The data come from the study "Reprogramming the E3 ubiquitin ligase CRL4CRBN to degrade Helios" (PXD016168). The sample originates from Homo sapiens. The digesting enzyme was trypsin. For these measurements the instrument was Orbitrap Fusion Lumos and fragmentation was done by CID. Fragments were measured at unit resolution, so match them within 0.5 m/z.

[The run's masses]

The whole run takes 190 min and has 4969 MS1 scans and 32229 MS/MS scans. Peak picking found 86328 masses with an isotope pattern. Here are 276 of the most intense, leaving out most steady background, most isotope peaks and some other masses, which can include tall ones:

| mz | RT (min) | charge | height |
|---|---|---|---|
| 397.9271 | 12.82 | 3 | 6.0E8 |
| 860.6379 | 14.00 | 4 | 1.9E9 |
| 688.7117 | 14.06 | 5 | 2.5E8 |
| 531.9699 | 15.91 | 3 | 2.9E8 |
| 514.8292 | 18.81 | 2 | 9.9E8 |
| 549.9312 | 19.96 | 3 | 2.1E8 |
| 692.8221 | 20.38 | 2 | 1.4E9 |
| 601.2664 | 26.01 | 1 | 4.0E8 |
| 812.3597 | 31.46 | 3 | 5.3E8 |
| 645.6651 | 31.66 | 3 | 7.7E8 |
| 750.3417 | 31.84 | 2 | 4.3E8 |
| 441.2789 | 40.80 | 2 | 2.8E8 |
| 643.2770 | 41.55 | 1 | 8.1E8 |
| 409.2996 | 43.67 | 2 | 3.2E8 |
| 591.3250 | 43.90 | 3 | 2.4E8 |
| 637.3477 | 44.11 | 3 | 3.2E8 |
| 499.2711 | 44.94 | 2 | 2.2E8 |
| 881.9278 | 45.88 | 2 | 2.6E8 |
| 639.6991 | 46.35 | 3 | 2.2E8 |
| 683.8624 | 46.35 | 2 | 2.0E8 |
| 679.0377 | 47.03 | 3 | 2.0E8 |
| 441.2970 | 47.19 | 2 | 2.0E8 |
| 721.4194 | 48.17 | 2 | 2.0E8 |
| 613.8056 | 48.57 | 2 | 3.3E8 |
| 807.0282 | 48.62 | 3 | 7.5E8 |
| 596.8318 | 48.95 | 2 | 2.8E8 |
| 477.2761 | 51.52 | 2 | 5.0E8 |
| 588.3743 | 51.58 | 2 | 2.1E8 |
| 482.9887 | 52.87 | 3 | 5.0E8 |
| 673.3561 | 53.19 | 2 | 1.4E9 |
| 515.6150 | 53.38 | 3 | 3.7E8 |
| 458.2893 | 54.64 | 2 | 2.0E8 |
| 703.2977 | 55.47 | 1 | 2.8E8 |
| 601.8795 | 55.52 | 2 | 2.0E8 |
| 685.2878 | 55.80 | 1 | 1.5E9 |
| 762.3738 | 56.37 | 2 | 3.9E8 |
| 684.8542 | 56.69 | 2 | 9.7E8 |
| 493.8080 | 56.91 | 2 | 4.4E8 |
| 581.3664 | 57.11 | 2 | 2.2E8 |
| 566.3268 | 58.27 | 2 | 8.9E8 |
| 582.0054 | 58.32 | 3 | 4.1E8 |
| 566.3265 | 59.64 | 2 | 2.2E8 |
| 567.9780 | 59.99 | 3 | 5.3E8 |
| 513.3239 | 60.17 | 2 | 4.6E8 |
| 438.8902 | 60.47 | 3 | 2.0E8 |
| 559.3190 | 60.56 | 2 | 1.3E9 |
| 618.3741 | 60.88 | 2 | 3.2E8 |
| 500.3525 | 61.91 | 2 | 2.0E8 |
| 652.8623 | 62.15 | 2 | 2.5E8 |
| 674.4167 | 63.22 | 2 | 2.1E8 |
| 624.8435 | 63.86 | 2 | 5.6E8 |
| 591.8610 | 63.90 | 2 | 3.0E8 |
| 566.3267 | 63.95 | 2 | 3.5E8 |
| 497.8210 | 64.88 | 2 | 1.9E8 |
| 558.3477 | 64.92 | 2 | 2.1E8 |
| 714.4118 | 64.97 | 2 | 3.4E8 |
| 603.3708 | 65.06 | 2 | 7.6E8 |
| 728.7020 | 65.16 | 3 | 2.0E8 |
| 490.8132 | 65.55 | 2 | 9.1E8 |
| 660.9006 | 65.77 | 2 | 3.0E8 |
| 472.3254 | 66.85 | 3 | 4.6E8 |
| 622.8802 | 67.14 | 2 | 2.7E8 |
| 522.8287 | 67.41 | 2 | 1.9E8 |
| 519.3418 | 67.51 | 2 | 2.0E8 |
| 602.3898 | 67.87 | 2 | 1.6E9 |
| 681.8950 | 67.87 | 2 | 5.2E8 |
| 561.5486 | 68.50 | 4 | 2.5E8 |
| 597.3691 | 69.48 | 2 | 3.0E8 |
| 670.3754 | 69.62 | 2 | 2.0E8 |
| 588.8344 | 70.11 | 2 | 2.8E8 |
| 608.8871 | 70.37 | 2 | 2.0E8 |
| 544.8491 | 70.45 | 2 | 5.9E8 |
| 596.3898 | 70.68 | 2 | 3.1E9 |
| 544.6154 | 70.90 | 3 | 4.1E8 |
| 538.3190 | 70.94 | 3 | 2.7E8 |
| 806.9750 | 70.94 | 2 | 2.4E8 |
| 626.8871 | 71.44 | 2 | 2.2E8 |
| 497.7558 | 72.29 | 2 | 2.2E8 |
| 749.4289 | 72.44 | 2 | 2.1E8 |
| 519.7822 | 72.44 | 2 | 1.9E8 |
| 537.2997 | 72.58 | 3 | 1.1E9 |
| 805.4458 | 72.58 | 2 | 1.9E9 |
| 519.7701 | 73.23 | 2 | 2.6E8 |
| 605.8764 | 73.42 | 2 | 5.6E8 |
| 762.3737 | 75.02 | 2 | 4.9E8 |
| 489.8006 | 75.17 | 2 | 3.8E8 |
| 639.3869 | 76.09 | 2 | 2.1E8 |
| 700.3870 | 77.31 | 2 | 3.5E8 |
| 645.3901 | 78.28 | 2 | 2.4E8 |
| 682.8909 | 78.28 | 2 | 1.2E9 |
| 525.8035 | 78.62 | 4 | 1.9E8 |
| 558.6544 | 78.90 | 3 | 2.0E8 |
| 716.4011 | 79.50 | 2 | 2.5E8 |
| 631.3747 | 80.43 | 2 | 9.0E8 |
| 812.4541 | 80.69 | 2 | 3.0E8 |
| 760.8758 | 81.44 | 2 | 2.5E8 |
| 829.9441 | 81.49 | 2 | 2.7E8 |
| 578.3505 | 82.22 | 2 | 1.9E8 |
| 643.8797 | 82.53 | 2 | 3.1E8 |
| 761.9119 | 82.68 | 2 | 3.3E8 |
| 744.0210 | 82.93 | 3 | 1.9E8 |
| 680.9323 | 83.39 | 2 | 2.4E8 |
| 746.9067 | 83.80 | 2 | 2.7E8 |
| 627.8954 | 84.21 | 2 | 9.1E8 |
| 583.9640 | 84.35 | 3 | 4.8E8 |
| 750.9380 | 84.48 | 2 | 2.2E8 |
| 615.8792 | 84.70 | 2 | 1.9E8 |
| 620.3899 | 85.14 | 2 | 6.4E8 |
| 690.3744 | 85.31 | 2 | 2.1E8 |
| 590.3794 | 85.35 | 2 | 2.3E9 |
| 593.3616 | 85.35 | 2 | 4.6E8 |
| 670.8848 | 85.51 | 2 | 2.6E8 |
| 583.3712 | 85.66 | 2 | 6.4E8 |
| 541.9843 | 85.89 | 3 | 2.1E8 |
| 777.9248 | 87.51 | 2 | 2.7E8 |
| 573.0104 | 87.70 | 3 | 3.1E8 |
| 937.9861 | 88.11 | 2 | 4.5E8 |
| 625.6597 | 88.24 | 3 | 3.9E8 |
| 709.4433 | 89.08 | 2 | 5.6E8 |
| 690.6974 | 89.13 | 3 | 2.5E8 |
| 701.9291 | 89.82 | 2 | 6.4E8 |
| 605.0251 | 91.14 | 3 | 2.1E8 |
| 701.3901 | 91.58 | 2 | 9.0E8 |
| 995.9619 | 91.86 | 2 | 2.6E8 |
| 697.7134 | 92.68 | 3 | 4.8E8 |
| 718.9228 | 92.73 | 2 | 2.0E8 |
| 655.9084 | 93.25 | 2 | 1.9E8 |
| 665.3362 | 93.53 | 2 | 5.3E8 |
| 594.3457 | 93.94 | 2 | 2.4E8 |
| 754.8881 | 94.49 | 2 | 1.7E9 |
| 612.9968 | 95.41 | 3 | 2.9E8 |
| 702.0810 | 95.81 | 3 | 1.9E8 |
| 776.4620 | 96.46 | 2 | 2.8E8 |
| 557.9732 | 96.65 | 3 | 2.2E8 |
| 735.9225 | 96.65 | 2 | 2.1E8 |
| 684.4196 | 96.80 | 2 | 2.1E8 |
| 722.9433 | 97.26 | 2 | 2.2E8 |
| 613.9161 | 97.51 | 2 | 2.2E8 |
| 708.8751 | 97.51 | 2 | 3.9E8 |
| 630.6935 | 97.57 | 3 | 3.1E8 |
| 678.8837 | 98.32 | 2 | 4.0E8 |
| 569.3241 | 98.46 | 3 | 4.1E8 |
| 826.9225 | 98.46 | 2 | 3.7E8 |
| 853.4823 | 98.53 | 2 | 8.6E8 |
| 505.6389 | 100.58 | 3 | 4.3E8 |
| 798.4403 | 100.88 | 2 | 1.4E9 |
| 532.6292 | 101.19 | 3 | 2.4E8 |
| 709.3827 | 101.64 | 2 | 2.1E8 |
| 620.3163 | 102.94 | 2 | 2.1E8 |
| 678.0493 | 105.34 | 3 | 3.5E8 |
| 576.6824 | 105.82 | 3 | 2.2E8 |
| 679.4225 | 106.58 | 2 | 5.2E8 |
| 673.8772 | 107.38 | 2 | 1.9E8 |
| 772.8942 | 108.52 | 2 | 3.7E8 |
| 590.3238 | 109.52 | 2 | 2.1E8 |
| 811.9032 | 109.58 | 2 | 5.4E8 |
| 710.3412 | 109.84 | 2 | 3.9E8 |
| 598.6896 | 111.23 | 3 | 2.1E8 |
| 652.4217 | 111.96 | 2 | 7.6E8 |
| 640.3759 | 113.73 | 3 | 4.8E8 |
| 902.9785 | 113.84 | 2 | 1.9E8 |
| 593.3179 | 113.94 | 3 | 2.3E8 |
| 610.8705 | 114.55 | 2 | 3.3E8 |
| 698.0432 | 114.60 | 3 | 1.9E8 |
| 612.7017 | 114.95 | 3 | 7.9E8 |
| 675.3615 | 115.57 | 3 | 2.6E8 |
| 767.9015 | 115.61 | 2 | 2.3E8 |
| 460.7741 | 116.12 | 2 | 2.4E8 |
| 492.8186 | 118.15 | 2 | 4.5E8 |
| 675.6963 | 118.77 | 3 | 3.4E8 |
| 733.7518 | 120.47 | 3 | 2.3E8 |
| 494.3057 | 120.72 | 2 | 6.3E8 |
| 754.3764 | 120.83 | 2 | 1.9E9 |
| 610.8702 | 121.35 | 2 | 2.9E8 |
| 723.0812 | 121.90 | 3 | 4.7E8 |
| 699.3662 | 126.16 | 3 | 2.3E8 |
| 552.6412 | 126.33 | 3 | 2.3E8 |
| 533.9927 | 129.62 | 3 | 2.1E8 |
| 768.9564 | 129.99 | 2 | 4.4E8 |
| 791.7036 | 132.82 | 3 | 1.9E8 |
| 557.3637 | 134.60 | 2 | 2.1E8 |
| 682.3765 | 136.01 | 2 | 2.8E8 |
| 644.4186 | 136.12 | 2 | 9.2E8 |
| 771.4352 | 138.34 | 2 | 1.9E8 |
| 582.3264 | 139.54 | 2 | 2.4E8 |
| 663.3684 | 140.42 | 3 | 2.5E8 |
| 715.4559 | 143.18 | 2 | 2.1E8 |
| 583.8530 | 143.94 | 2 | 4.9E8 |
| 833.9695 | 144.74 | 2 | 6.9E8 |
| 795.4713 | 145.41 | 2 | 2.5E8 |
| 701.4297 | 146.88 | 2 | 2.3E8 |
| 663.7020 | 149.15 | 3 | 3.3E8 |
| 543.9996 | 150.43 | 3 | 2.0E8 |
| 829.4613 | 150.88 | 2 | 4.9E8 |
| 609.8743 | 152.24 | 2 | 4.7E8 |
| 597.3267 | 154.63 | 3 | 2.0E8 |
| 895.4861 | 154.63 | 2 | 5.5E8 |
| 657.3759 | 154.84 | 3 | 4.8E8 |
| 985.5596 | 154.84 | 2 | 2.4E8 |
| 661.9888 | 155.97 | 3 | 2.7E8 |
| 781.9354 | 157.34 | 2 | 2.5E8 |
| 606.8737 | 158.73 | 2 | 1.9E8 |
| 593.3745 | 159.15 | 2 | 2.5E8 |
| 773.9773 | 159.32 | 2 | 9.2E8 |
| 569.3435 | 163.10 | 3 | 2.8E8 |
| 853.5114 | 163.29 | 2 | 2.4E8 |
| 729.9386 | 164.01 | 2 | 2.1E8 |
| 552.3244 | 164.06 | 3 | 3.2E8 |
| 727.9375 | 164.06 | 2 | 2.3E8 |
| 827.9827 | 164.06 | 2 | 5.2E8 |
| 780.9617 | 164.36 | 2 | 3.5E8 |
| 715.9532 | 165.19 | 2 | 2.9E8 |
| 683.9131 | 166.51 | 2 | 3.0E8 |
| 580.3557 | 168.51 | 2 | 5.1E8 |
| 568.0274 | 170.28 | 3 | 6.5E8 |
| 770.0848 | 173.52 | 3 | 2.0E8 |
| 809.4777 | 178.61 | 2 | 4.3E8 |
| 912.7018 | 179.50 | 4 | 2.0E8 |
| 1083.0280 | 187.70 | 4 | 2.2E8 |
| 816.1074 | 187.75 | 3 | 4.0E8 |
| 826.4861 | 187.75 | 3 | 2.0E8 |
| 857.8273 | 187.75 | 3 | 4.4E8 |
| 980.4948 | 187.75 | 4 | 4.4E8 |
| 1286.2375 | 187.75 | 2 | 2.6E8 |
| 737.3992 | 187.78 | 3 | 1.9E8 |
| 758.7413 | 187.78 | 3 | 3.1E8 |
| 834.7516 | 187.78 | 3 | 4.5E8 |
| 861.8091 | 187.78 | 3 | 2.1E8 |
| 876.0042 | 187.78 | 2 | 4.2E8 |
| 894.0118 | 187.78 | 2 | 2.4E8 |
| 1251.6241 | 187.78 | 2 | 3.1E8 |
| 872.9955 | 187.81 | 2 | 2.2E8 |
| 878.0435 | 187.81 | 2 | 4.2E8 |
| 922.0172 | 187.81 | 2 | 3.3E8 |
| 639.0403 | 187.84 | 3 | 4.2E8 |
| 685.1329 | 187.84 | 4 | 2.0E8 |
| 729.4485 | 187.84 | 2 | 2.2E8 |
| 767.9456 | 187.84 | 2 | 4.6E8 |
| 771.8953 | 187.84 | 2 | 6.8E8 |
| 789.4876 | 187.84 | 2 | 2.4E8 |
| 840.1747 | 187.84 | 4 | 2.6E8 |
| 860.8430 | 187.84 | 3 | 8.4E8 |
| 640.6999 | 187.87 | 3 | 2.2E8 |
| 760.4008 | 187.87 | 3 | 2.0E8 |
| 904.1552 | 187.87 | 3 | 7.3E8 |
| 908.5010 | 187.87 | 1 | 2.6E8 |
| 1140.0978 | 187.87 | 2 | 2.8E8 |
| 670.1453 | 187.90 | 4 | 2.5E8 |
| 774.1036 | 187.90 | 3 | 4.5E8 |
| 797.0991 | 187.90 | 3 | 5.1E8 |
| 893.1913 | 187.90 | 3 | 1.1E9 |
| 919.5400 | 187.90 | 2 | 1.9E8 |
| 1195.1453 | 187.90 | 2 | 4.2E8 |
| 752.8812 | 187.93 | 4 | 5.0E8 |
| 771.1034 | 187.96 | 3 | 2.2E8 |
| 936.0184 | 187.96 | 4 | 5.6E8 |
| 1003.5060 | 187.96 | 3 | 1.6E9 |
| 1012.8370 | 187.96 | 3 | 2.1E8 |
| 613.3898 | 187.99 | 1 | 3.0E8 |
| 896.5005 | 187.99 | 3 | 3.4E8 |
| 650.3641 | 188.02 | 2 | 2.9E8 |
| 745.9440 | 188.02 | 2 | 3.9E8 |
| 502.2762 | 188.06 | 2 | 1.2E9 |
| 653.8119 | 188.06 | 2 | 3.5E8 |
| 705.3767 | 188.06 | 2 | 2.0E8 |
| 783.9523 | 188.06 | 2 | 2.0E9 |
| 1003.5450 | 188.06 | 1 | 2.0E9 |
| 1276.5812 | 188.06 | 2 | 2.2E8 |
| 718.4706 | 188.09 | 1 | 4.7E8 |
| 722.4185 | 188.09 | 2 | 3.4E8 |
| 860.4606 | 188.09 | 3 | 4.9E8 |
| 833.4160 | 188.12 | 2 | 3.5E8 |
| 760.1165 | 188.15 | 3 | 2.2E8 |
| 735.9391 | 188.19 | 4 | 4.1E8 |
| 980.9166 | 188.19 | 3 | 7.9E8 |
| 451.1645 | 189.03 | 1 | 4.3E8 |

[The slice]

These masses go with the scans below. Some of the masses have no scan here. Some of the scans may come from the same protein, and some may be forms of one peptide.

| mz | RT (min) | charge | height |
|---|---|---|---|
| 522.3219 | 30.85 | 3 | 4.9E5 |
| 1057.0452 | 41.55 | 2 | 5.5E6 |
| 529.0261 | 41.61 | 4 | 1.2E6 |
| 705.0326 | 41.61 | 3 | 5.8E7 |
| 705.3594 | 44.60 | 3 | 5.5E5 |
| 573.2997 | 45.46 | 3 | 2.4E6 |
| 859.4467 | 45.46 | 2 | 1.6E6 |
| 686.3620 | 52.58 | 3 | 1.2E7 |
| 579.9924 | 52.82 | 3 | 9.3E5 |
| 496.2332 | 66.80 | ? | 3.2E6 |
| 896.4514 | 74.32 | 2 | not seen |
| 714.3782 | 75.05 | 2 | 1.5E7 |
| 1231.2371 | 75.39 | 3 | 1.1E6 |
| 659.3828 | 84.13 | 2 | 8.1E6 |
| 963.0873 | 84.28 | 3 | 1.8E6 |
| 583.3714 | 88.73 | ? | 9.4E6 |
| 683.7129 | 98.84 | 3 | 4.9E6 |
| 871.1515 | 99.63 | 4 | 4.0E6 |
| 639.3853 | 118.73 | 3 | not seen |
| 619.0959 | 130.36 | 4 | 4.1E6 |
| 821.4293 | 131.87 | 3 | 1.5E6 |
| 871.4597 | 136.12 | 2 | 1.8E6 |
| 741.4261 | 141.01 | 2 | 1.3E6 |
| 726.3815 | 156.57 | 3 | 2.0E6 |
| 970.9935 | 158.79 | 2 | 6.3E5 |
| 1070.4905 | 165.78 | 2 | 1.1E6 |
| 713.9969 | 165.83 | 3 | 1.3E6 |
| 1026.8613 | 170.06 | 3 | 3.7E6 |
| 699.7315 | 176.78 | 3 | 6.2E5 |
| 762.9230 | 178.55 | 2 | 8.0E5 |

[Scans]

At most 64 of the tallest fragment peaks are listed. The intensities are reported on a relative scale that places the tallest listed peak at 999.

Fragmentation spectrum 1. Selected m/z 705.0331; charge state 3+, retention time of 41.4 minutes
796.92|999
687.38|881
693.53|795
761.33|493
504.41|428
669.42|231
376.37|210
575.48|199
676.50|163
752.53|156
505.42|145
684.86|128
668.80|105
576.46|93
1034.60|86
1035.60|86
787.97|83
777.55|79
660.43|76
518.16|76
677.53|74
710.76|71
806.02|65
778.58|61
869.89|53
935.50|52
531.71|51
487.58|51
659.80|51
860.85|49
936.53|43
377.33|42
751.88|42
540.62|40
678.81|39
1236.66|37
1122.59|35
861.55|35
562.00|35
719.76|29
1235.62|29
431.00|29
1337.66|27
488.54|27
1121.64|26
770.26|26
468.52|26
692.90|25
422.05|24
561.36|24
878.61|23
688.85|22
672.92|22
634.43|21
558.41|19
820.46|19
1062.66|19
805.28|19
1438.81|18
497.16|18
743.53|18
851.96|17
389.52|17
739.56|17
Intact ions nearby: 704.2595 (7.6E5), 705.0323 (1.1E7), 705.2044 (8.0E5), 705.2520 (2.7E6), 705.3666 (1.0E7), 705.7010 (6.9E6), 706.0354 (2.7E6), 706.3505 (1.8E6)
Best hit: [+229.1629]-GPSYGEDVSNTTTAQK[+229.1629] (0.99)
Assignments: 376.37 y1; 377.33 y1 iso1; 504.41 y2; 505.42 y2 iso1; 540.62 y8 2+; 561.36 b9 2+; 575.48 y3; 576.46 y3 iso1; 634.43 b4; 668.80 b11 2+; 676.50 y4; 677.53 y4 iso1; 761.33 b13-H2O 2+; 777.55 y5; 820.46 b6; 861.55 y6-NH3; 878.61 y6; 935.50 b7; 1034.60 b8; 1121.64 b9; 1235.62 b10

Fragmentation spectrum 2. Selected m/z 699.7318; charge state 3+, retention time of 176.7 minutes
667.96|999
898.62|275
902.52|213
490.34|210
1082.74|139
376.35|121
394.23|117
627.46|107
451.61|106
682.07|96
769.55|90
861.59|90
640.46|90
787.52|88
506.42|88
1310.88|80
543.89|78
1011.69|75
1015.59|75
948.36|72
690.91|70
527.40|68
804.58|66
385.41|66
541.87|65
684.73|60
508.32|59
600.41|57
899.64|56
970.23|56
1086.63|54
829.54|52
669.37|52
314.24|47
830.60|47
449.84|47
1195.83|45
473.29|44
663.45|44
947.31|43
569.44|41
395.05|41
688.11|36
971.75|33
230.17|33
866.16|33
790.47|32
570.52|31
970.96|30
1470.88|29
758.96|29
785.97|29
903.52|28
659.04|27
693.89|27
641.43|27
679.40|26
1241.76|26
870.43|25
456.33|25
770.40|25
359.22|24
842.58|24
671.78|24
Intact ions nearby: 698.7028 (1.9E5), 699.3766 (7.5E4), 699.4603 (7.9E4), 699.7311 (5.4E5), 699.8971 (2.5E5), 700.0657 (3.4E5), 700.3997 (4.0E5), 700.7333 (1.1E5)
Best hit: [+229.1629]-ALILEEIAIDC[+57.0215]HNK[+229.1629] (0.99)
Assignments: 314.24 y3 2+; 376.35 y1; 394.23 y4 2+; 451.61 y5 2+; 490.34 y2; 506.42 b7 2+; 508.32 y6 2+; 527.40 b3; 541.87 b8 2+; 543.89 y7 2+; 600.41 y8 2+; 627.46 y3; 640.46 b4; 641.43 b4 iso1; 769.55 b5; 770.40 b5 iso1; 785.97 y11 2+; 787.52 y4; 804.58 b12 2+; 842.58 y12 2+; 861.59 b13 2+; 898.62 b6; 899.64 b6 iso1; 902.52 y5; 903.52 y5 iso1; 1011.69 b7; 1015.59 y6; 1082.74 b8; 1086.63 y7; 1195.83 b9; 1310.88 b10; 1470.88 b11

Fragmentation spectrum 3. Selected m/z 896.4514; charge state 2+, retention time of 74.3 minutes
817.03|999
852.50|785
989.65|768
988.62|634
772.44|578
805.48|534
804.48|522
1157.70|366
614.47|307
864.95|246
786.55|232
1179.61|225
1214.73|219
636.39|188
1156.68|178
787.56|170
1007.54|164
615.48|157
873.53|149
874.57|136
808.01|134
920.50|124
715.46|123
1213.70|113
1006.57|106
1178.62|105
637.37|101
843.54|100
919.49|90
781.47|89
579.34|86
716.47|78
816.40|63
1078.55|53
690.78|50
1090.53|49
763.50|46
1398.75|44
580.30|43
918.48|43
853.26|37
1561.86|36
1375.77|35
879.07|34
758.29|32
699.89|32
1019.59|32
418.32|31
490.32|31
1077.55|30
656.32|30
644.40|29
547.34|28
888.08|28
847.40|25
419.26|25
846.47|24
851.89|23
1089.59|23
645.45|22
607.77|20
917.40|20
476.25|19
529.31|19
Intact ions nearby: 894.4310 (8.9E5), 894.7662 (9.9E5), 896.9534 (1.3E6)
Best hit: [+229.1629]-TSPVTASDPAGPSYAAA (0.99)
Assignments: 418.32 b2; 579.34 y6; 580.30 y6 iso1; 614.47 b4; 615.48 b4 iso1; 636.39 y7; 637.37 y7 iso1; 715.46 b5; 786.55 b6; 804.48 y9; 873.53 b7; 919.49 y10; 988.62 b8; 1006.57 y11; 1077.55 y12; 1156.68 b10; 1178.62 y13; 1213.70 b11

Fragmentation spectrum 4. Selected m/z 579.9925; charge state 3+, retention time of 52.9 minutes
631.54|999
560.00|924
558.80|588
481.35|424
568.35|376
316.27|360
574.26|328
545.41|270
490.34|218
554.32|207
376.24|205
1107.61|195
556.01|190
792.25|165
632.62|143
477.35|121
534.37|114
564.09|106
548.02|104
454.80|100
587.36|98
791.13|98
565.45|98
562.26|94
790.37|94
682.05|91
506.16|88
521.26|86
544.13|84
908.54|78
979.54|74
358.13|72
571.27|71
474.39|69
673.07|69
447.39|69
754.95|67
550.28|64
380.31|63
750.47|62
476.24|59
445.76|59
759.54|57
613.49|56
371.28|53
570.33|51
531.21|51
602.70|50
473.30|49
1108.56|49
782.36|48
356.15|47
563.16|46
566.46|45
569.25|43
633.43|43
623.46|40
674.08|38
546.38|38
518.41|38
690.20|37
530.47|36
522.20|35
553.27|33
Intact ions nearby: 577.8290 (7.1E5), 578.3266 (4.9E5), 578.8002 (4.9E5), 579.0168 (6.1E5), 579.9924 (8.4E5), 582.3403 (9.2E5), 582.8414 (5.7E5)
Best hit: [+229.1629]-M[+15.9949]PIYGTAQPSAK[+229.1629] (0.99)
Assignments: 316.27 y4 2+; 376.24 y1; 380.31 y5 2+; 445.76 b6-H2O 2+; 447.39 y2; 454.80 b6 2+; 474.39 b2; 481.35 b7-H2O 2+; 490.34 b7 2+; 534.37 y3; 545.41 b8-H2O 2+; 554.32 b8 2+; 574.26 precursor-H2O 3+; 587.36 b3; 613.49 y4-H2O; 631.54 y4; 632.62 y4 iso1; 682.05 b11 2+; 750.47 b4; 759.54 y5; 908.54 b6; 979.54 b7; 1107.61 b8; 1108.56 b8 iso1

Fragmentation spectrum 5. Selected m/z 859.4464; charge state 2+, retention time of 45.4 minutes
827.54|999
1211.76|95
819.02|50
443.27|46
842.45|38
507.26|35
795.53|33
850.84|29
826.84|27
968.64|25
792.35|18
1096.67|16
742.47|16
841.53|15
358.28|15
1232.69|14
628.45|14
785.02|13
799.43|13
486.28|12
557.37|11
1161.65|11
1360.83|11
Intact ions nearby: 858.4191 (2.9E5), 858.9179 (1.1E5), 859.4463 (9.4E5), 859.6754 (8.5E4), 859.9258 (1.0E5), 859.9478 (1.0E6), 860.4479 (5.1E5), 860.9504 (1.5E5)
Best hit: [+229.1629]-QQAANLLQDM[+15.9949]GQR (0.90)
Assignments: 358.28 b1; 507.26 y4; 557.37 b3; 628.45 b4; 742.47 b5; 827.54 a6; 968.64 b7; 1096.67 b8; 1211.76 b9

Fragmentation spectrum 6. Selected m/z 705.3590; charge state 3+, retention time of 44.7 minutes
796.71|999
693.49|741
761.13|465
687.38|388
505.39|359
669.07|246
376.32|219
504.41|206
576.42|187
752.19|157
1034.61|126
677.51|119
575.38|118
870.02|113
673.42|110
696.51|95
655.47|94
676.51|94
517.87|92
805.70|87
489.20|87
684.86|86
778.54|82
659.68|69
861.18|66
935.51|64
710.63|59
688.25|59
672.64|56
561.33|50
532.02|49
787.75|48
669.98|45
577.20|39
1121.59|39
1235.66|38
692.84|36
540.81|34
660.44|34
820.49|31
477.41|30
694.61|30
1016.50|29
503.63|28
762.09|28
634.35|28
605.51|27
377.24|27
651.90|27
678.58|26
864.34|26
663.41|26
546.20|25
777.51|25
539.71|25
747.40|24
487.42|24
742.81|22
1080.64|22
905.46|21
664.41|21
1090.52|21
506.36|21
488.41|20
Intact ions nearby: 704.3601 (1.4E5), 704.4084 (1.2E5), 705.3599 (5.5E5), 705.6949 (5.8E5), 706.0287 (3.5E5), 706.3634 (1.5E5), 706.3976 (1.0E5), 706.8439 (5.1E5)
Relative to scan 1, this peptide measures about 0.98 Da heavier. Recurring here: that scan's b7, b8, b9, b9 2+, b10, b11 2+, y1 and y8 2+.
Best hit: [+229.1629]-GPSYGEDVSNTTTAQ[+0.9840]K[+229.1629] (0.90); alternatively [+229.1629]-GPSYGEDVSN[+0.9840]TTTAQK[+229.1629] (0.05)
Assignments, assuming the first: 376.32 y1; 377.24 y1 iso1; 487.42 y2-H2O; 505.39 y2; 506.36 y2 iso1; 517.87 b8 2+; 540.81 y8 2+; 561.33 b9 2+; 576.42 y3; 634.35 b4; 663.41 a5; 669.07 b11 2+; 673.42 b5-H2O; 677.51 y4; 678.58 y4 iso1; 761.13 b13-H2O 2+; 778.54 y5; 796.71 b14-H2O 2+; 805.70 b14 2+; 820.49 b6; 870.02 b15 2+; 935.51 b7; 1034.61 b8; 1080.64 y8; 1121.59 b9; 1235.66 b10

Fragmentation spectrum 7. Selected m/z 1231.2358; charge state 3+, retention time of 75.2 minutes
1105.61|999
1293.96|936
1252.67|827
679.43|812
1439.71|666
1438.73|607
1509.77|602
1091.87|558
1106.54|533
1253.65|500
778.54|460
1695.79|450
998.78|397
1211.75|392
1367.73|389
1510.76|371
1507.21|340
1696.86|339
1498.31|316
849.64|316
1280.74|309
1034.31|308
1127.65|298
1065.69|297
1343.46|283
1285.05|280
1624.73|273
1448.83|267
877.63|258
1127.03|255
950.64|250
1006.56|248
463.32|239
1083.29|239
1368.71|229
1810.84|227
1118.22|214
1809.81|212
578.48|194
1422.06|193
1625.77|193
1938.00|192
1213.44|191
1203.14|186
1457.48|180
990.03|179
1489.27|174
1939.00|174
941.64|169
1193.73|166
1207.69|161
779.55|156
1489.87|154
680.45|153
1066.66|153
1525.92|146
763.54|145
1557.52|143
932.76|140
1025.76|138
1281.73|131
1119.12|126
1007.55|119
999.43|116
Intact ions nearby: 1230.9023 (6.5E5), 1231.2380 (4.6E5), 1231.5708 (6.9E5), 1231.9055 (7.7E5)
Best hit: [+229.1629]-TTSEDNEVFGEADANQNNGTSSQDTAVTDSK[+229.1629] isolated at M+1 (0.40); alternatively [+229.1629]-TTSEDNEVFGEADANQNN[+0.9840]GTSSQDTAVTDSK[+229.1629] (0.40); alternatively [+229.1629]-TTSEDNEVFGEADAN[+0.9840]QNNGTSSQDTAVTDSK[+229.1629] (0.10); alternatively [+229.1629]-TTSEDNEVFGEADANQN[+0.9840]NGTSSQDTAVTDSK[+229.1629] (0.05)
Assignments, assuming the first: 463.32 y2; 578.48 y3; 679.43 y4; 680.45 y4 iso1; 763.54 y13 2+ or b5; 778.54 y5; 779.55 y5 iso1; 849.64 y6; 877.63 y15 2+ or b6; 941.64 y16 2+; 950.64 y7; 998.78 y17 2+; 1006.56 b7; 1007.55 b7 iso1; 1034.31 y18 2+; 1065.69 y8; 1066.66 y8 iso1; 1091.87 y19 2+; 1105.61 b8; 1106.54 b8 iso1; 1118.22 y20-H2O 2+; 1127.03 y20 2+; 1193.73 y9; 1252.67 b9; 1253.65 b9 iso1; 1280.74 y10; 1293.96 y23 2+; 1343.46 y24 2+; 1367.73 y11; 1368.71 y11 iso1; 1422.06 b25 2+; 1438.73 b11; 1439.71 b11 iso1; 1457.48 b26 2+; 1509.77 b12; 1510.76 b12 iso1; 1525.92 y13; 1557.52 b28 2+; 1624.73 b13; 1625.77 b13 iso1; 1695.79 b14; 1696.86 b14 iso1; 1809.81 b15; 1810.84 b15 iso1; 1938.00 b16; 1939.00 b16 iso1

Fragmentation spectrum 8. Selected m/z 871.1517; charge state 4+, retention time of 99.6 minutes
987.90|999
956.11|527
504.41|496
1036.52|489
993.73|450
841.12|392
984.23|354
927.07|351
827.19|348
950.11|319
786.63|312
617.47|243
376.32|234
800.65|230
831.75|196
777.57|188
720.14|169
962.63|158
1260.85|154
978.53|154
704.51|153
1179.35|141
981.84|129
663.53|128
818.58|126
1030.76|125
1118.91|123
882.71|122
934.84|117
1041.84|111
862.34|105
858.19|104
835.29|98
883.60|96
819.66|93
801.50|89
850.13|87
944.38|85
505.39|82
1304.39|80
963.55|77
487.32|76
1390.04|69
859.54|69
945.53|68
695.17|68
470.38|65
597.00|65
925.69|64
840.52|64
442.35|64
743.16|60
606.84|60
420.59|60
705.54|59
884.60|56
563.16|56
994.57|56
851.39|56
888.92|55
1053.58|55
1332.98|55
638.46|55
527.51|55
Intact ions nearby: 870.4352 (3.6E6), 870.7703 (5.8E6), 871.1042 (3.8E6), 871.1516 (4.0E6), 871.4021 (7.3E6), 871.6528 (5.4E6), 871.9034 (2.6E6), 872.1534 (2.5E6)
Best hit: [+229.1629]-C[+57.0215]DDHHC[+57.0215]SALLDVSQVDC[+57.0215]DYSGNSIQK[+229.1629] (0.99)
Assignments: 376.32 y1; 504.41 y2; 505.39 y2 iso1; 606.84 b8 2+; 617.47 y3; 663.53 b9 2+; 704.51 y4; 705.54 y4 iso1; 720.14 b10 2+; 777.57 b11 2+; 786.63 b18 3+; 818.58 y5; 827.19 b12 2+; 841.12 b19 3+; 927.07 b22 3+; 934.84 b14 2+; 956.11 b23 3+ or y15-H2O 2+; 962.63 y7; 963.55 y7 iso1; 984.23 b15 2+; 993.73 b24 3+; 1036.52 b25 3+ or b6-H2O; 1041.84 b16 2+; 1179.35 b18 2+; 1260.85 b19 2+; 1304.39 b20 2+

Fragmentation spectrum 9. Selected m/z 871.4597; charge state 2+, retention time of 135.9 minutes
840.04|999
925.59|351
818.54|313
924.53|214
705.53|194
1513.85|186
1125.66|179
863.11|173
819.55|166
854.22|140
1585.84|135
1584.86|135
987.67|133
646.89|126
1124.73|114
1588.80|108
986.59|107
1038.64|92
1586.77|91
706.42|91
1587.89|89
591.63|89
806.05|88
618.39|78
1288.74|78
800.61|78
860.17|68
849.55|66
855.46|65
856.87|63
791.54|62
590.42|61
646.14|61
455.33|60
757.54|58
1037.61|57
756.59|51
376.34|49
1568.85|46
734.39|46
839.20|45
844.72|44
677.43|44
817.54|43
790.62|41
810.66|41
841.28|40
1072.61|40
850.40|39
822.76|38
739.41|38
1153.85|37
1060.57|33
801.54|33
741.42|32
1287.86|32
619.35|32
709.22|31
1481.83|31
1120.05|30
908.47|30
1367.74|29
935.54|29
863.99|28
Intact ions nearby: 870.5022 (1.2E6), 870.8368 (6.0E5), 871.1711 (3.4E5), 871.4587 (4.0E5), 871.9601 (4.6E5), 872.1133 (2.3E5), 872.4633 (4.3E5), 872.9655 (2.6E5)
Best hit: [+229.1629]-PQYSLPAPSYFSR (0.85); alternatively something else (0.15)
Assignments: 455.33 b2; 590.42 a3; 618.39 b3; 619.35 b3 iso1; 677.43 a4; 705.53 b4; 706.42 b4 iso1; 739.41 y6-NH3; 790.62 a5; 800.61 b5-H2O; 818.54 b5; 819.55 b5 iso1; 924.53 y8; 986.59 b7; 1037.61 y9; 1124.73 y10

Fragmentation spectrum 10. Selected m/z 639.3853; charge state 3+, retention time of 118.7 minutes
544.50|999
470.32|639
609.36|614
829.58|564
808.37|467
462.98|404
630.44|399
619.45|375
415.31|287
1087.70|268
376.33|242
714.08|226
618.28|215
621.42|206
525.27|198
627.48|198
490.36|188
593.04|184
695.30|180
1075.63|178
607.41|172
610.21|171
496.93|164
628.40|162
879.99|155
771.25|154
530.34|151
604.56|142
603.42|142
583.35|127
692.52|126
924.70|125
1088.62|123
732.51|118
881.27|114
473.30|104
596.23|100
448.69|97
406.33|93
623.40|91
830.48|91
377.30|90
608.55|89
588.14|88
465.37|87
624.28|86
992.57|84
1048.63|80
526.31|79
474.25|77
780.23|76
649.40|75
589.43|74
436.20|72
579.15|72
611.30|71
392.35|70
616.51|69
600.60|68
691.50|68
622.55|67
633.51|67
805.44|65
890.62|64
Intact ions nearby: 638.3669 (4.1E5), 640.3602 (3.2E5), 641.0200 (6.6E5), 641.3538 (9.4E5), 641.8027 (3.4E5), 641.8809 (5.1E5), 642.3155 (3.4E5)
Best hit: [+229.1629]-RPSQLLYPLENK[+229.1629] (0.99)
Assignments: 376.33 y1; 406.33 b5 2+; 415.31 y5 2+; 462.98 b6 2+; 465.37 b2-H2O; 473.30 y2-NH3; 490.36 y2; 496.93 y6 2+; 544.50 b7 2+; 593.04 b8 2+; 619.45 y3; 633.51 precursor-H2O 3+; 649.40 b9 2+; 714.08 b10 2+; 732.51 y4; 771.25 b11 2+; 829.58 y5; 830.48 y5 iso1; 924.70 b6; 992.57 y6; 1087.70 b7; 1088.62 b7 iso1

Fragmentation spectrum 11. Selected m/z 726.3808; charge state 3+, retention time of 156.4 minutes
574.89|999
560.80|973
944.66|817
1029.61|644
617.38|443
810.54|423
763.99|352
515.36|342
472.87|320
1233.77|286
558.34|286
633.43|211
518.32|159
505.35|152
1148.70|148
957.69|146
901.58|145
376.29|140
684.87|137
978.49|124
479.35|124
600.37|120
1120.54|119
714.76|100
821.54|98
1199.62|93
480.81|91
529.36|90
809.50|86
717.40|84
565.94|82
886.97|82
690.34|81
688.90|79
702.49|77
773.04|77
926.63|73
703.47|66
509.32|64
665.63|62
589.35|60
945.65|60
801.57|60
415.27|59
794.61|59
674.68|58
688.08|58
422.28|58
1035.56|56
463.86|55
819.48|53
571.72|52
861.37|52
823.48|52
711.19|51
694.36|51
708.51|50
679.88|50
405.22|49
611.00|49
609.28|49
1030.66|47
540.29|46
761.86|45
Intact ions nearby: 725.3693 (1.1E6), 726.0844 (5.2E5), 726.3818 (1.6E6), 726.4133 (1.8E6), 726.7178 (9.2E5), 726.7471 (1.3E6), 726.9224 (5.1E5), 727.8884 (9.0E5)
Best hit: [+229.1629]-SPGSPPGPELPIETALDDR (0.99)
Assignments: 405.22 y3; 515.36 y9 2+; 518.32 y4; 540.29 b4-H2O; 558.34 b4; 565.94 b10-H2O 2+; 574.89 b10 2+; 589.35 y5; 684.87 y12 2+; 690.34 y6; 761.86 y14 2+; 809.50 b7; 810.54 y15 2+; 819.48 y7; 821.54 b15-H2O 2+; 886.97 b16 2+; 944.66 b17 2+; 1029.61 y9; 1030.66 y9 iso1; 1035.56 b9; 1148.70 b10

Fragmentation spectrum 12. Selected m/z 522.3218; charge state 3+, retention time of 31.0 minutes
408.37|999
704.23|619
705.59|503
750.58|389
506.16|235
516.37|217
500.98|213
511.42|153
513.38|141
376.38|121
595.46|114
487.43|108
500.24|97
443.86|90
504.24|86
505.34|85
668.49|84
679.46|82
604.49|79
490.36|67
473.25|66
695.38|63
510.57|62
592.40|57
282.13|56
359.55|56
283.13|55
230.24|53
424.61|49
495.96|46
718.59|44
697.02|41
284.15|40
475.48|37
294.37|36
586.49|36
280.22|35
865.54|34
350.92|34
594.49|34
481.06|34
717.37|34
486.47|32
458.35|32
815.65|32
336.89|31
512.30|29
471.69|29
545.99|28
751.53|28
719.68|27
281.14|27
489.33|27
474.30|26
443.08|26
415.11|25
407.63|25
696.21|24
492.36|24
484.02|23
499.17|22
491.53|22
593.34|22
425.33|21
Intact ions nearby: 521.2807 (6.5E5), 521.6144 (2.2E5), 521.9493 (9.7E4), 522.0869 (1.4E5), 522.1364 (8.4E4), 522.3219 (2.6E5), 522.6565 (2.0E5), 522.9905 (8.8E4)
Best hit: [+229.1629]-K[+229.1629]LDASSEK[+229.1629] (0.99)
Assignments: 376.38 y1; 408.37 b3 2+; 443.86 b4 2+; 487.43 b5 2+ or y2-H2O; 505.34 y2; 516.37 precursor-H2O 3+; 592.40 y3; 593.34 y3 iso1; 595.46 b7 2+; 679.46 y4; 750.58 y5; 751.53 y5 iso1; 815.65 b3; 865.54 y6

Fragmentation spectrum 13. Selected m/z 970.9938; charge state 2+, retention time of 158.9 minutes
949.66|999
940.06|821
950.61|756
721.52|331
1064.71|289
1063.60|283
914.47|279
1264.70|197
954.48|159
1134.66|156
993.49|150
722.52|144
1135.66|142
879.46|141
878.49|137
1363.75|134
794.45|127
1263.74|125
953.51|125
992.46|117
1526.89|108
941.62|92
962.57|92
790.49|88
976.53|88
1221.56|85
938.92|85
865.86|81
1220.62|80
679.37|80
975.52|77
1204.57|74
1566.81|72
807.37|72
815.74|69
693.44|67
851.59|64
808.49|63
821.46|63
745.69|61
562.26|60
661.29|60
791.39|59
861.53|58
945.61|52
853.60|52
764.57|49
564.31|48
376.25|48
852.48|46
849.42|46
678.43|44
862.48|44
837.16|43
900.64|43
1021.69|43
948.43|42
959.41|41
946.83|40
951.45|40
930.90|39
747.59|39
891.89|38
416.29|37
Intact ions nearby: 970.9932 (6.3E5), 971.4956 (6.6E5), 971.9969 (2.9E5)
Best hit: NPGFYVEANPMPTFK[+229.1629] (0.99)
Assignments: 376.25 y1; 416.29 b4; 562.26 b5-NH3; 661.29 b6-NH3; 678.43 b6; 721.52 y4; 722.52 y4 iso1; 790.49 b7-NH3; 791.39 b7-NH3 iso1; 807.37 b7; 837.16 y12 2+; 861.53 b8-NH3; 865.86 y13 2+; 878.49 b8; 949.66 y6; 950.61 y6 iso1; 975.52 b9-NH3; 992.46 b9; 1063.60 y7; 1134.66 y8; 1135.66 y8 iso1; 1220.62 b11; 1263.74 y9

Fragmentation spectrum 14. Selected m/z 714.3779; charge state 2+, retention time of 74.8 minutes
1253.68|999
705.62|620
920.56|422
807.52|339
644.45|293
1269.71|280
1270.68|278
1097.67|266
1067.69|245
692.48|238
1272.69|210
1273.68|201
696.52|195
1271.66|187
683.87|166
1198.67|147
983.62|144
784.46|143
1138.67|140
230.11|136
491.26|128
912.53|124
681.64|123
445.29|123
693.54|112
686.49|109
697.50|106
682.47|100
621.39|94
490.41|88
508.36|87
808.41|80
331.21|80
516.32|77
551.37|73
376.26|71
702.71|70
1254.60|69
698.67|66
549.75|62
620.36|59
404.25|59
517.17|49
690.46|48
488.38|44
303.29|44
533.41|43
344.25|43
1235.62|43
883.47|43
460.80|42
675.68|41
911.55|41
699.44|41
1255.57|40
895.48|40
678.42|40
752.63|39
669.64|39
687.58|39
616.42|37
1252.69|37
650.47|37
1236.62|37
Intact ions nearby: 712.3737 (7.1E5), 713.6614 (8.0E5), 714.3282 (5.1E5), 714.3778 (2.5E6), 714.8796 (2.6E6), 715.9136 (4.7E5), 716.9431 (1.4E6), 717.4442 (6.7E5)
Best hit: [+229.1629]-TNAQYLFADR (0.99)
Assignments: 303.29 a1; 331.21 b1; 344.25 y3-NH3; 445.29 b2; 488.38 a3; 491.26 y4-NH3; 508.36 y4; 516.32 b3; 616.42 a4; 621.39 y5; 644.45 b4; 705.62 precursor-H2O 2+; 784.46 y6; 807.52 b5; 808.41 b5 iso1; 895.48 y7-NH3; 912.53 y7; 920.56 b6; 983.62 y8; 1067.69 b7; 1097.67 y9; 1138.67 b8; 1235.62 b9-H2O; 1253.68 b9; 1254.60 b9 iso1

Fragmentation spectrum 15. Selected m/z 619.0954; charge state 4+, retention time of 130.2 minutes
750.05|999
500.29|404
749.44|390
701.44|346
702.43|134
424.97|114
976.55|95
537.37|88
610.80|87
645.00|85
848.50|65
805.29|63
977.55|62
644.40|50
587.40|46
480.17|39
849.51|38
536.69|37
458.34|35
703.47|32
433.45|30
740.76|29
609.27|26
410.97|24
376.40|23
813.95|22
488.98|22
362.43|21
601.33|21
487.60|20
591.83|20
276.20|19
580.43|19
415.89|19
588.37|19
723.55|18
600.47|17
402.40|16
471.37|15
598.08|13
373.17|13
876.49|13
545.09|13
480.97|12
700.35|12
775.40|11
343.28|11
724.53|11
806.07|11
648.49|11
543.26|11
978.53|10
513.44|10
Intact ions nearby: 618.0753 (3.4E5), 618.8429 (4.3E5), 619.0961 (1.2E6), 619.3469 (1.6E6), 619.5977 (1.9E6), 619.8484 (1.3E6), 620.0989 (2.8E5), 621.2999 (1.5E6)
Best hit: [+229.1629]-LDENFQPIAQDHLPLHK[+229.1629] (0.99)
Assignments: 362.43 y4 2+; 376.40 y1; 424.97 b5 2+; 458.34 b2; 487.60 y6 2+; 500.29 y11 3+; 537.37 b7 2+ or y12-NH3 3+; 587.40 b3; 588.37 b3 iso1; 644.40 y9 2+; 701.44 b4; 702.43 b4 iso1; 749.44 y11 2+; 848.50 b5; 849.51 b5 iso1; 976.55 b6; 977.55 b6 iso1

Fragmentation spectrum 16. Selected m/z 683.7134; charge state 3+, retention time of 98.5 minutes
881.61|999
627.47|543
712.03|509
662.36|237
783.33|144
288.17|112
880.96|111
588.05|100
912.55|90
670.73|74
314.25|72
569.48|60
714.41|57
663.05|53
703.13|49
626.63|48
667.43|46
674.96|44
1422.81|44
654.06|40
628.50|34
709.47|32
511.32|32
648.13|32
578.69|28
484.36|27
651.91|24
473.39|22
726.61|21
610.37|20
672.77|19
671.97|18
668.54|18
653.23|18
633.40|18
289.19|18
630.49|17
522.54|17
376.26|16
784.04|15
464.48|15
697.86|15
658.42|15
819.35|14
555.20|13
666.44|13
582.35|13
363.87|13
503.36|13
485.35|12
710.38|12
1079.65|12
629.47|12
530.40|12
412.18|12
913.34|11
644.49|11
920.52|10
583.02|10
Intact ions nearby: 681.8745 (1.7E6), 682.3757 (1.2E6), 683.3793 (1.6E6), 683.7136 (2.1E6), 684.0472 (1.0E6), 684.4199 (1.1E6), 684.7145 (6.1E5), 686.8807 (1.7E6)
Best hit: [+229.1629]-C[+57.0215]LPNPTPEGGAVPGPK[+229.1629] (0.99)
Assignments: 314.25 y4 2+; 473.39 y2; 569.48 y10 2+; 627.47 y4; 628.50 y4 iso1; 662.36 b11 2+; 703.13 b12-H2O 2+; 709.47 y5-NH3; 710.38 y5-NH3 iso1; 712.03 b12 2+; 714.41 b4; 726.61 y5; 783.33 a5; 912.55 b6; 1422.81 b12

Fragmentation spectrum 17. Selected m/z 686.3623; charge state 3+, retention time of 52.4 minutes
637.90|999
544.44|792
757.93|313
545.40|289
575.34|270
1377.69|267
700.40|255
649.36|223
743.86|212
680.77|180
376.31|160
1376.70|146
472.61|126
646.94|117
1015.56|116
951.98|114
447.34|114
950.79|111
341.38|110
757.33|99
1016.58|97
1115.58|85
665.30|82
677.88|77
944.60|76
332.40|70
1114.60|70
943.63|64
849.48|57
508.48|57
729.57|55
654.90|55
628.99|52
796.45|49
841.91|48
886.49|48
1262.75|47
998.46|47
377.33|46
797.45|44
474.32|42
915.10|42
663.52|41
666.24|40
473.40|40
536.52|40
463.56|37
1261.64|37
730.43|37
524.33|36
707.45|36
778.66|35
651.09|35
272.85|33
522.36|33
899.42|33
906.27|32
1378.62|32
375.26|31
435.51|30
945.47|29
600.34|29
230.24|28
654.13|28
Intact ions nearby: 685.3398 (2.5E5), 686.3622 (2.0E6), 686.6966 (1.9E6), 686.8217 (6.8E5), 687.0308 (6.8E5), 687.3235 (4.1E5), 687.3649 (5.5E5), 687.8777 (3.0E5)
Best hit: [+229.1629]-GPSEETGGAVFDHPAK[+229.1629] (0.99)
Assignments: 272.85 y3 2+; 341.38 y4 2+; 376.31 y1; 377.33 y1 iso1; 447.34 y2; 472.61 b8 2+ or y6 2+; 508.48 b9 2+; 544.44 y3; 545.40 y3 iso1; 600.34 b4; 663.52 y4-H2O; 665.30 y11 2+; 680.77 precursor-H2O 3+; 757.33 b13 2+; 796.45 y5; 943.63 y6; 944.60 b8; 945.47 b8 iso1; 1015.56 b9; 1114.60 b10; 1261.64 b11; 1376.70 b12

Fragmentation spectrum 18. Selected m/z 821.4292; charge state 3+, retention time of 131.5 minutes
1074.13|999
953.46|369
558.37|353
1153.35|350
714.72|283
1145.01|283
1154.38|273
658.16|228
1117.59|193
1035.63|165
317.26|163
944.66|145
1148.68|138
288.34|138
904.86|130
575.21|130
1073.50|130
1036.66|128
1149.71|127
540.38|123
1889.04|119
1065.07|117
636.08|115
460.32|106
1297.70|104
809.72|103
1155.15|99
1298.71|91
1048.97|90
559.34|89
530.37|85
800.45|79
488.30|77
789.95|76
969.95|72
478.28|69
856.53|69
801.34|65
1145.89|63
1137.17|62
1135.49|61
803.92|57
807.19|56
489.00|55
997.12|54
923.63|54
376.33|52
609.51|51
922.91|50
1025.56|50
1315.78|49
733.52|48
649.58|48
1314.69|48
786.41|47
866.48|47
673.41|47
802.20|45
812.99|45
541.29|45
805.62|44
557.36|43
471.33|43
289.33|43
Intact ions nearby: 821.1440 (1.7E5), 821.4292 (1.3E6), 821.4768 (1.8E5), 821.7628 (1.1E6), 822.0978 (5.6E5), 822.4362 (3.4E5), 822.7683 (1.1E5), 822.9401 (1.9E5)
Against scan 11, the neutral mass is about 285.15 Da heavier. Recurring here: that scan's b4, b9, b10 and b17 2+. Moved by the same mass, divided by the ion's charge: that scan's y9 to 1314.69 (y11 here), y9 2+ to 658.16 (y11 2+ here), y14 2+ to 904.86 (y16 2+ here), y15 2+ to 953.46 (y17 2+ here).
Best hit: [+229.1629]-SPGSPPGPELPIETALDDRER (0.99)
Assignments: 288.34 y4 2+; 317.26 b1; 460.32 y3; 471.33 b3; 488.30 y8 2+; 530.37 a4; 540.38 b4-H2O; 541.29 b4-H2O iso1; 557.36 y4-H2O; 558.37 b4; 559.34 b4 iso1; 575.21 y4 or b10 2+; 609.51 y10 2+; 636.08 y17 3+; 658.16 y11 2+; 673.41 y5-NH3; 714.72 y12 2+; 904.86 y16 2+; 944.66 b17 2+; 953.46 y17 2+; 1035.63 b9; 1036.66 b9 iso1; 1073.50 y20 2+; 1145.01 b20 2+; 1148.68 b10; 1297.70 y11-NH3; 1298.71 y11-NH3 iso1; 1314.69 y11; 1315.78 y11 iso1

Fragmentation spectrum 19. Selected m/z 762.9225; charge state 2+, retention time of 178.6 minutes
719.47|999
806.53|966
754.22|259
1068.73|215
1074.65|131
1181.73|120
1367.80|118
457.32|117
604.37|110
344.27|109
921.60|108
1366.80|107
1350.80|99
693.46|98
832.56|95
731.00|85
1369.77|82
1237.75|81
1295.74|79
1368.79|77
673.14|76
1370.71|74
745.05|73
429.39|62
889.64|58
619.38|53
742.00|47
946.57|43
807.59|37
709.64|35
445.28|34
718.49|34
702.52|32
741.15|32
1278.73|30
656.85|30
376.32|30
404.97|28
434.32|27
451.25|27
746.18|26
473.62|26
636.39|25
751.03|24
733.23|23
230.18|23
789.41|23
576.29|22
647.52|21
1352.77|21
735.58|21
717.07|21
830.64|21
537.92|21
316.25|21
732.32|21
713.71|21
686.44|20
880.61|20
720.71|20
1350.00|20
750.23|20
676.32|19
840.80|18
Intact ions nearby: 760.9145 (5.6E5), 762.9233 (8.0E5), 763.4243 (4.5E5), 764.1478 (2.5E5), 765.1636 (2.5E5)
Best hit: [+229.1629]-NLFDLGGQYLR (0.99)
Assignments: 316.25 a1; 344.27 b1; 429.39 a2; 434.32 y3-NH3; 451.25 y3; 457.32 b2; 604.37 b3; 619.38 y5-NH3; 636.39 y5; 693.46 y6; 702.52 b4-NH3; 719.47 b4; 754.22 precursor-H2O 2+; 789.41 y7-NH3; 806.53 y7; 807.59 y7 iso1; 832.56 b5; 889.64 b6; 921.60 y8; 946.57 b7; 1068.73 y9; 1074.65 b8; 1181.73 y10; 1237.75 b9; 1350.80 b10

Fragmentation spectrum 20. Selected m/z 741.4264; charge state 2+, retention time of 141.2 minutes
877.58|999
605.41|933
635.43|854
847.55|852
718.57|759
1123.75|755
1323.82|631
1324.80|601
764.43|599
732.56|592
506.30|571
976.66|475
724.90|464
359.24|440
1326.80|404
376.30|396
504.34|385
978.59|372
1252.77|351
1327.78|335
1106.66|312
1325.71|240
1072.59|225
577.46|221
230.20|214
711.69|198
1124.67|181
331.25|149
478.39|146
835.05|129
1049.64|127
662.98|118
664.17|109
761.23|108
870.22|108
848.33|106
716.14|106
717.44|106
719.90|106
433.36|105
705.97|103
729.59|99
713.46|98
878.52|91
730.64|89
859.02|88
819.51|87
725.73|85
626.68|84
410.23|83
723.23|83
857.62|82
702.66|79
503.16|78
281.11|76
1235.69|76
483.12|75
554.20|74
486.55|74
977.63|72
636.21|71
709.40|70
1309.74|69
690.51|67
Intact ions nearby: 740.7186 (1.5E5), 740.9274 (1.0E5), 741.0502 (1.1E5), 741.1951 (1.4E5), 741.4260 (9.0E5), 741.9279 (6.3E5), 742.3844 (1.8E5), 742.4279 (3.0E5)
Best hit: [+229.1629]-EFVLEMQK[+229.1629] (0.99)
Assignments: 331.25 a1; 359.24 b1; 376.30 y1; 478.39 a2; 504.34 y2; 506.30 b2; 577.46 a3; 605.41 b3; 635.43 y3; 690.51 a4; 718.57 b4; 732.56 precursor-H2O 2+; 764.43 y4; 819.51 a5; 847.55 b5; 877.58 y5; 878.52 y5 iso1; 976.66 y6; 977.63 y6 iso1; 978.59 b6; 1106.66 b7; 1123.75 y7; 1124.67 y7 iso1

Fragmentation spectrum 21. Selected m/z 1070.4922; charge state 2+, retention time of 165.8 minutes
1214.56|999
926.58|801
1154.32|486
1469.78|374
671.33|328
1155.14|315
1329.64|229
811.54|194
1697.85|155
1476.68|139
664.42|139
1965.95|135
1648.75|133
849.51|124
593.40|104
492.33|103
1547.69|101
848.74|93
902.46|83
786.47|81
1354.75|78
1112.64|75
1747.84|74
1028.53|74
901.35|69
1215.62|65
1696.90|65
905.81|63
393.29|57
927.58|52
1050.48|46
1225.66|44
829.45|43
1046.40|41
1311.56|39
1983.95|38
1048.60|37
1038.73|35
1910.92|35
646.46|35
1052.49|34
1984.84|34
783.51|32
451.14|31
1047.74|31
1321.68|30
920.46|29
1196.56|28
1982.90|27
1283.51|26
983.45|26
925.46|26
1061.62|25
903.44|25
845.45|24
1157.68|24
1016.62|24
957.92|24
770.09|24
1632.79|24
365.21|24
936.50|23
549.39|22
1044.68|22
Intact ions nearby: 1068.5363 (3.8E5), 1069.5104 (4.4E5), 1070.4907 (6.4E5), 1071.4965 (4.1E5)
Best hit: [+229.1629]-YVTAFN[+0.9840]GELEDYMSDR (0.99)
Assignments: 365.21 a1; 393.29 b1; 492.33 b2; 593.40 b3; 646.46 b4-H2O; 664.42 b4; 671.33 y5; 783.51 a5; 786.47 y6; 811.54 b5; 926.58 b6; 927.58 b6 iso1; 983.45 b7; 1028.53 y8; 1061.62 precursor-H2O 2+; 1112.64 b8; 1157.68 y9; 1196.56 y10-H2O; 1214.56 y10; 1215.62 y10 iso1; 1225.66 b9; 1311.56 y11-H2O; 1329.64 y11; 1354.75 b10; 1469.78 b11; 1476.68 y12; 1547.69 y13; 1632.79 b12; 1648.75 y14; 1747.84 y15; 1965.95 b15

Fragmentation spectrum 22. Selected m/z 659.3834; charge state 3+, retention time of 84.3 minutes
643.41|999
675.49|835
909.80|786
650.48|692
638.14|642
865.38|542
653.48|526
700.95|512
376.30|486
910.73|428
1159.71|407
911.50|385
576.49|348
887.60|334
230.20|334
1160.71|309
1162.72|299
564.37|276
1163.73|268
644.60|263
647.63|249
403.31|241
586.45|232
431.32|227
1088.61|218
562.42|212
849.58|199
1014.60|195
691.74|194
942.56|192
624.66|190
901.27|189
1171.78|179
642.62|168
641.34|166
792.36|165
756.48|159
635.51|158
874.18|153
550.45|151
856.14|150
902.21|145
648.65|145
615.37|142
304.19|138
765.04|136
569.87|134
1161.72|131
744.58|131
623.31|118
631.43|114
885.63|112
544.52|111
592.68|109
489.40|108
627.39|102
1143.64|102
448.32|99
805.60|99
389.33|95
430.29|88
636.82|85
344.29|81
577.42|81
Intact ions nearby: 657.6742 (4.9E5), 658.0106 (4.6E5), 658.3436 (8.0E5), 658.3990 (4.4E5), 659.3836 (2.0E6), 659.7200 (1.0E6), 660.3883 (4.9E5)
Best hit: [+229.1629]-W[+31.9898]K[+229.1629]PPQGTDSIK[+229.1629] (0.90)
Assignments: 376.30 y1; 403.31 b2 2+; 448.32 b1; 489.40 y2 or y7 2+; 564.37 b5 2+; 576.49 y3; 577.42 y3 iso1; 586.45 y9 2+; 643.41 b7 2+; 653.48 precursor-H2O 3+; 700.95 b8 2+; 744.58 b9 2+; 765.04 y10 2+; 805.60 b2; 849.58 y6; 1171.78 y9

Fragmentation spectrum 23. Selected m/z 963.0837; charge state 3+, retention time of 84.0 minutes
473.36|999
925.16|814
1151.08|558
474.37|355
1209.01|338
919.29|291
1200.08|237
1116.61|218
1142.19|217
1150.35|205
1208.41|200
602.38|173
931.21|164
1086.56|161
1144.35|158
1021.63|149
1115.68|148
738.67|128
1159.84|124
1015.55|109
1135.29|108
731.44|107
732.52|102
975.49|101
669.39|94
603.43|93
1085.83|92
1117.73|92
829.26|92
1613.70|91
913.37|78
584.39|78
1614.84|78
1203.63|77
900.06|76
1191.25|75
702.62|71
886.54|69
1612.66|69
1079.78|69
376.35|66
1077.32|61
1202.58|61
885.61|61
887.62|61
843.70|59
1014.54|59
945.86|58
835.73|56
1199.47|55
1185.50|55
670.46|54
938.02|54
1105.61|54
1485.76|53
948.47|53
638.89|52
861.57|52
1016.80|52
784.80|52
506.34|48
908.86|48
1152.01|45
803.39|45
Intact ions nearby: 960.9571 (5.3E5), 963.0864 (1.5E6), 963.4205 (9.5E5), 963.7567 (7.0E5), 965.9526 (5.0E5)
Best hit: [+229.1629]-IYYSEETSS[+79.9663]DQGNEDEEEPK[+229.1629] (0.60); alternatively [+229.1629]-IYYSEETS[+79.9663]SDQGNEDEEEPK[+229.1629] (0.30)
Assignments, assuming the first: 376.35 y1; 473.36 y2; 474.37 y2 iso1; 506.34 b2; 584.39 y3-H2O; 602.38 y3; 669.39 b3; 670.46 b3 iso1; 702.62 y10 2+; 731.44 y4; 885.61 b5; 975.49 y6; 1014.54 b6; 1086.56 y7-H2O; 1115.68 b7; 1202.58 b8; 1208.41 b18 2+; 1612.66 b11

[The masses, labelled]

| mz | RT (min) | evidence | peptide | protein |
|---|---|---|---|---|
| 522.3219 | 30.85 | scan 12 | [+229.1629]-K[+229.1629]LDASSEK[+229.1629] | JRK |
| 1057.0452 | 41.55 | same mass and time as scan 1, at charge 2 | [+229.1629]-GPSYGEDVSNTTTAQK[+229.1629] | PML |
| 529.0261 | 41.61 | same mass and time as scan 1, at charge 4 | [+229.1629]-GPSYGEDVSNTTTAQK[+229.1629] | PML |
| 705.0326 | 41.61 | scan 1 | [+229.1629]-GPSYGEDVSNTTTAQK[+229.1629] | PML |
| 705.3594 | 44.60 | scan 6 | [+229.1629]-GPSYGEDVSNTTTAQ[+0.9840]K[+229.1629] (site uncertain) | PML |
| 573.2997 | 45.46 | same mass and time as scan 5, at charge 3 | [+229.1629]-QQAANLLQDM[+15.9949]GQR | CCNT1 |
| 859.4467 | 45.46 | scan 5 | [+229.1629]-QQAANLLQDM[+15.9949]GQR | CCNT1 |
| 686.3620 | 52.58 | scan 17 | [+229.1629]-GPSEETGGAVFDHPAK[+229.1629] | CCNT1 |
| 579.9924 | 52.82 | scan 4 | [+229.1629]-M[+15.9949]PIYGTAQPSAK[+229.1629] | PALD1 |
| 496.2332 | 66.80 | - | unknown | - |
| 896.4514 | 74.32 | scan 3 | [+229.1629]-TSPVTASDPAGPSYAAA | XRCC1 |
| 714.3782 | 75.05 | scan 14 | [+229.1629]-TNAQYLFADR | ZCCHC4 |
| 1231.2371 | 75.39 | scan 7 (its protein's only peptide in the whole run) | [+229.1629]-TTSEDNEVFGEADANQNNGTSSQDTAVTDSK[+229.1629] isolated at M+1 (uncertain) | MBP (rests on one peptide) |
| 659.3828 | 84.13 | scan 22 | [+229.1629]-W[+31.9898]K[+229.1629]PPQGTDSIK[+229.1629] | PUF60 |
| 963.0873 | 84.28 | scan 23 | [+229.1629]-IYYSEETSS[+79.9663]DQGNEDEEEPK[+229.1629] (site uncertain) | PLCG1 |
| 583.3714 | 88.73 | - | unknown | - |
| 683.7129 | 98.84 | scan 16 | [+229.1629]-C[+57.0215]LPNPTPEGGAVPGPK[+229.1629] | JRK |
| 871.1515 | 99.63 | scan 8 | [+229.1629]-C[+57.0215]DDHHC[+57.0215]SALLDVSQVDC[+57.0215]DYSGNSIQK[+229.1629] | ZBED4 |
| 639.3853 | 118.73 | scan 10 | [+229.1629]-RPSQLLYPLENK[+229.1629] | ZCCHC4 |
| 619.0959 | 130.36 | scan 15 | [+229.1629]-LDENFQPIAQDHLPLHK[+229.1629] | PXDN |
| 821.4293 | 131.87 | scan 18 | [+229.1629]-SPGSPPGPELPIETALDDRER | PARD3 |
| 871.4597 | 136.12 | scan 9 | [+229.1629]-PQYSLPAPSYFSR | ZBED4 |
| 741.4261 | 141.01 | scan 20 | [+229.1629]-EFVLEMQK[+229.1629] | PXDN |
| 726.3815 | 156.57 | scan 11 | [+229.1629]-SPGSPPGPELPIETALDDR | PARD3 |
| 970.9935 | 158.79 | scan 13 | NPGFYVEANPMPTFK[+229.1629] | PLCG1 |
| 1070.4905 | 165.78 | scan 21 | [+229.1629]-YVTAFN[+0.9840]GELEDYMSDR | XRCC1 |
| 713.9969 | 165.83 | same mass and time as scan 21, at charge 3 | [+229.1629]-YVTAFN[+0.9840]GELEDYMSDR | XRCC1 |
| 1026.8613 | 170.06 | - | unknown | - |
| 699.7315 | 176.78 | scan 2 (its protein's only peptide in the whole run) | [+229.1629]-ALILEEIAIDC[+57.0215]HNK[+229.1629] | APPBP2 (rests on one peptide) |
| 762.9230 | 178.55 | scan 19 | [+229.1629]-NLFDLGGQYLR | PUF60 |

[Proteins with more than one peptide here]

- Scans 3 and 21: 2 peptides of DNA repair protein XRCC1 (XRCC1, P18887). These scans cover residues 198-214 and 565-580 of its 633 residues.
- Scans 5 and 17: 2 peptides of Cyclin-T1 (CCNT1, O60563). These scans cover residues 39-51 and 575-590 of its 726 residues.
- Scans 8 and 9: 2 peptides of Zinc finger BED domain-containing protein 4 (ZBED4, O75132). These scans cover residues 690-702 and 761-786 of its 1171 residues.
- Scans 10 and 14: 2 peptides of rRNA N(6)-adenosine-methyltransferase ZCCHC4 (ZCCHC4, Q9H5U6). These scans cover residues 156-167 and 169-178 of its 513 residues.
- Scans 11 and 18: 2 peptides of Partitioning defective 3 homolog (PARD3, Q8TEW0). These scans cover residues 692-712 of its 1356 residues.
- Scans 12 and 16: 2 peptides of Jerky protein homolog (JRK, O75564). These scans cover residues 147-154 and 195-210 of its 556 residues.
- Scans 13 and 23: 2 peptides of 1-phosphatidylinositol 4,5-bisphosphate phosphodiesterase gamma-1 (PLCG1, P19174). These scans cover residues 517-536 and 779-793 of its 1290 residues.
- Scans 15 and 20: 2 peptides of Peroxidasin homolog (PXDN, Q92626). These scans cover residues 1084-1100 and 1387-1394 of its 1479 residues.
- Scans 19 and 22: 2 peptides of Poly(U)-binding-splicing factor PUF60 (PUF60, Q9UHX1). These scans cover residues 33-43 and 288-298 of its 559 residues.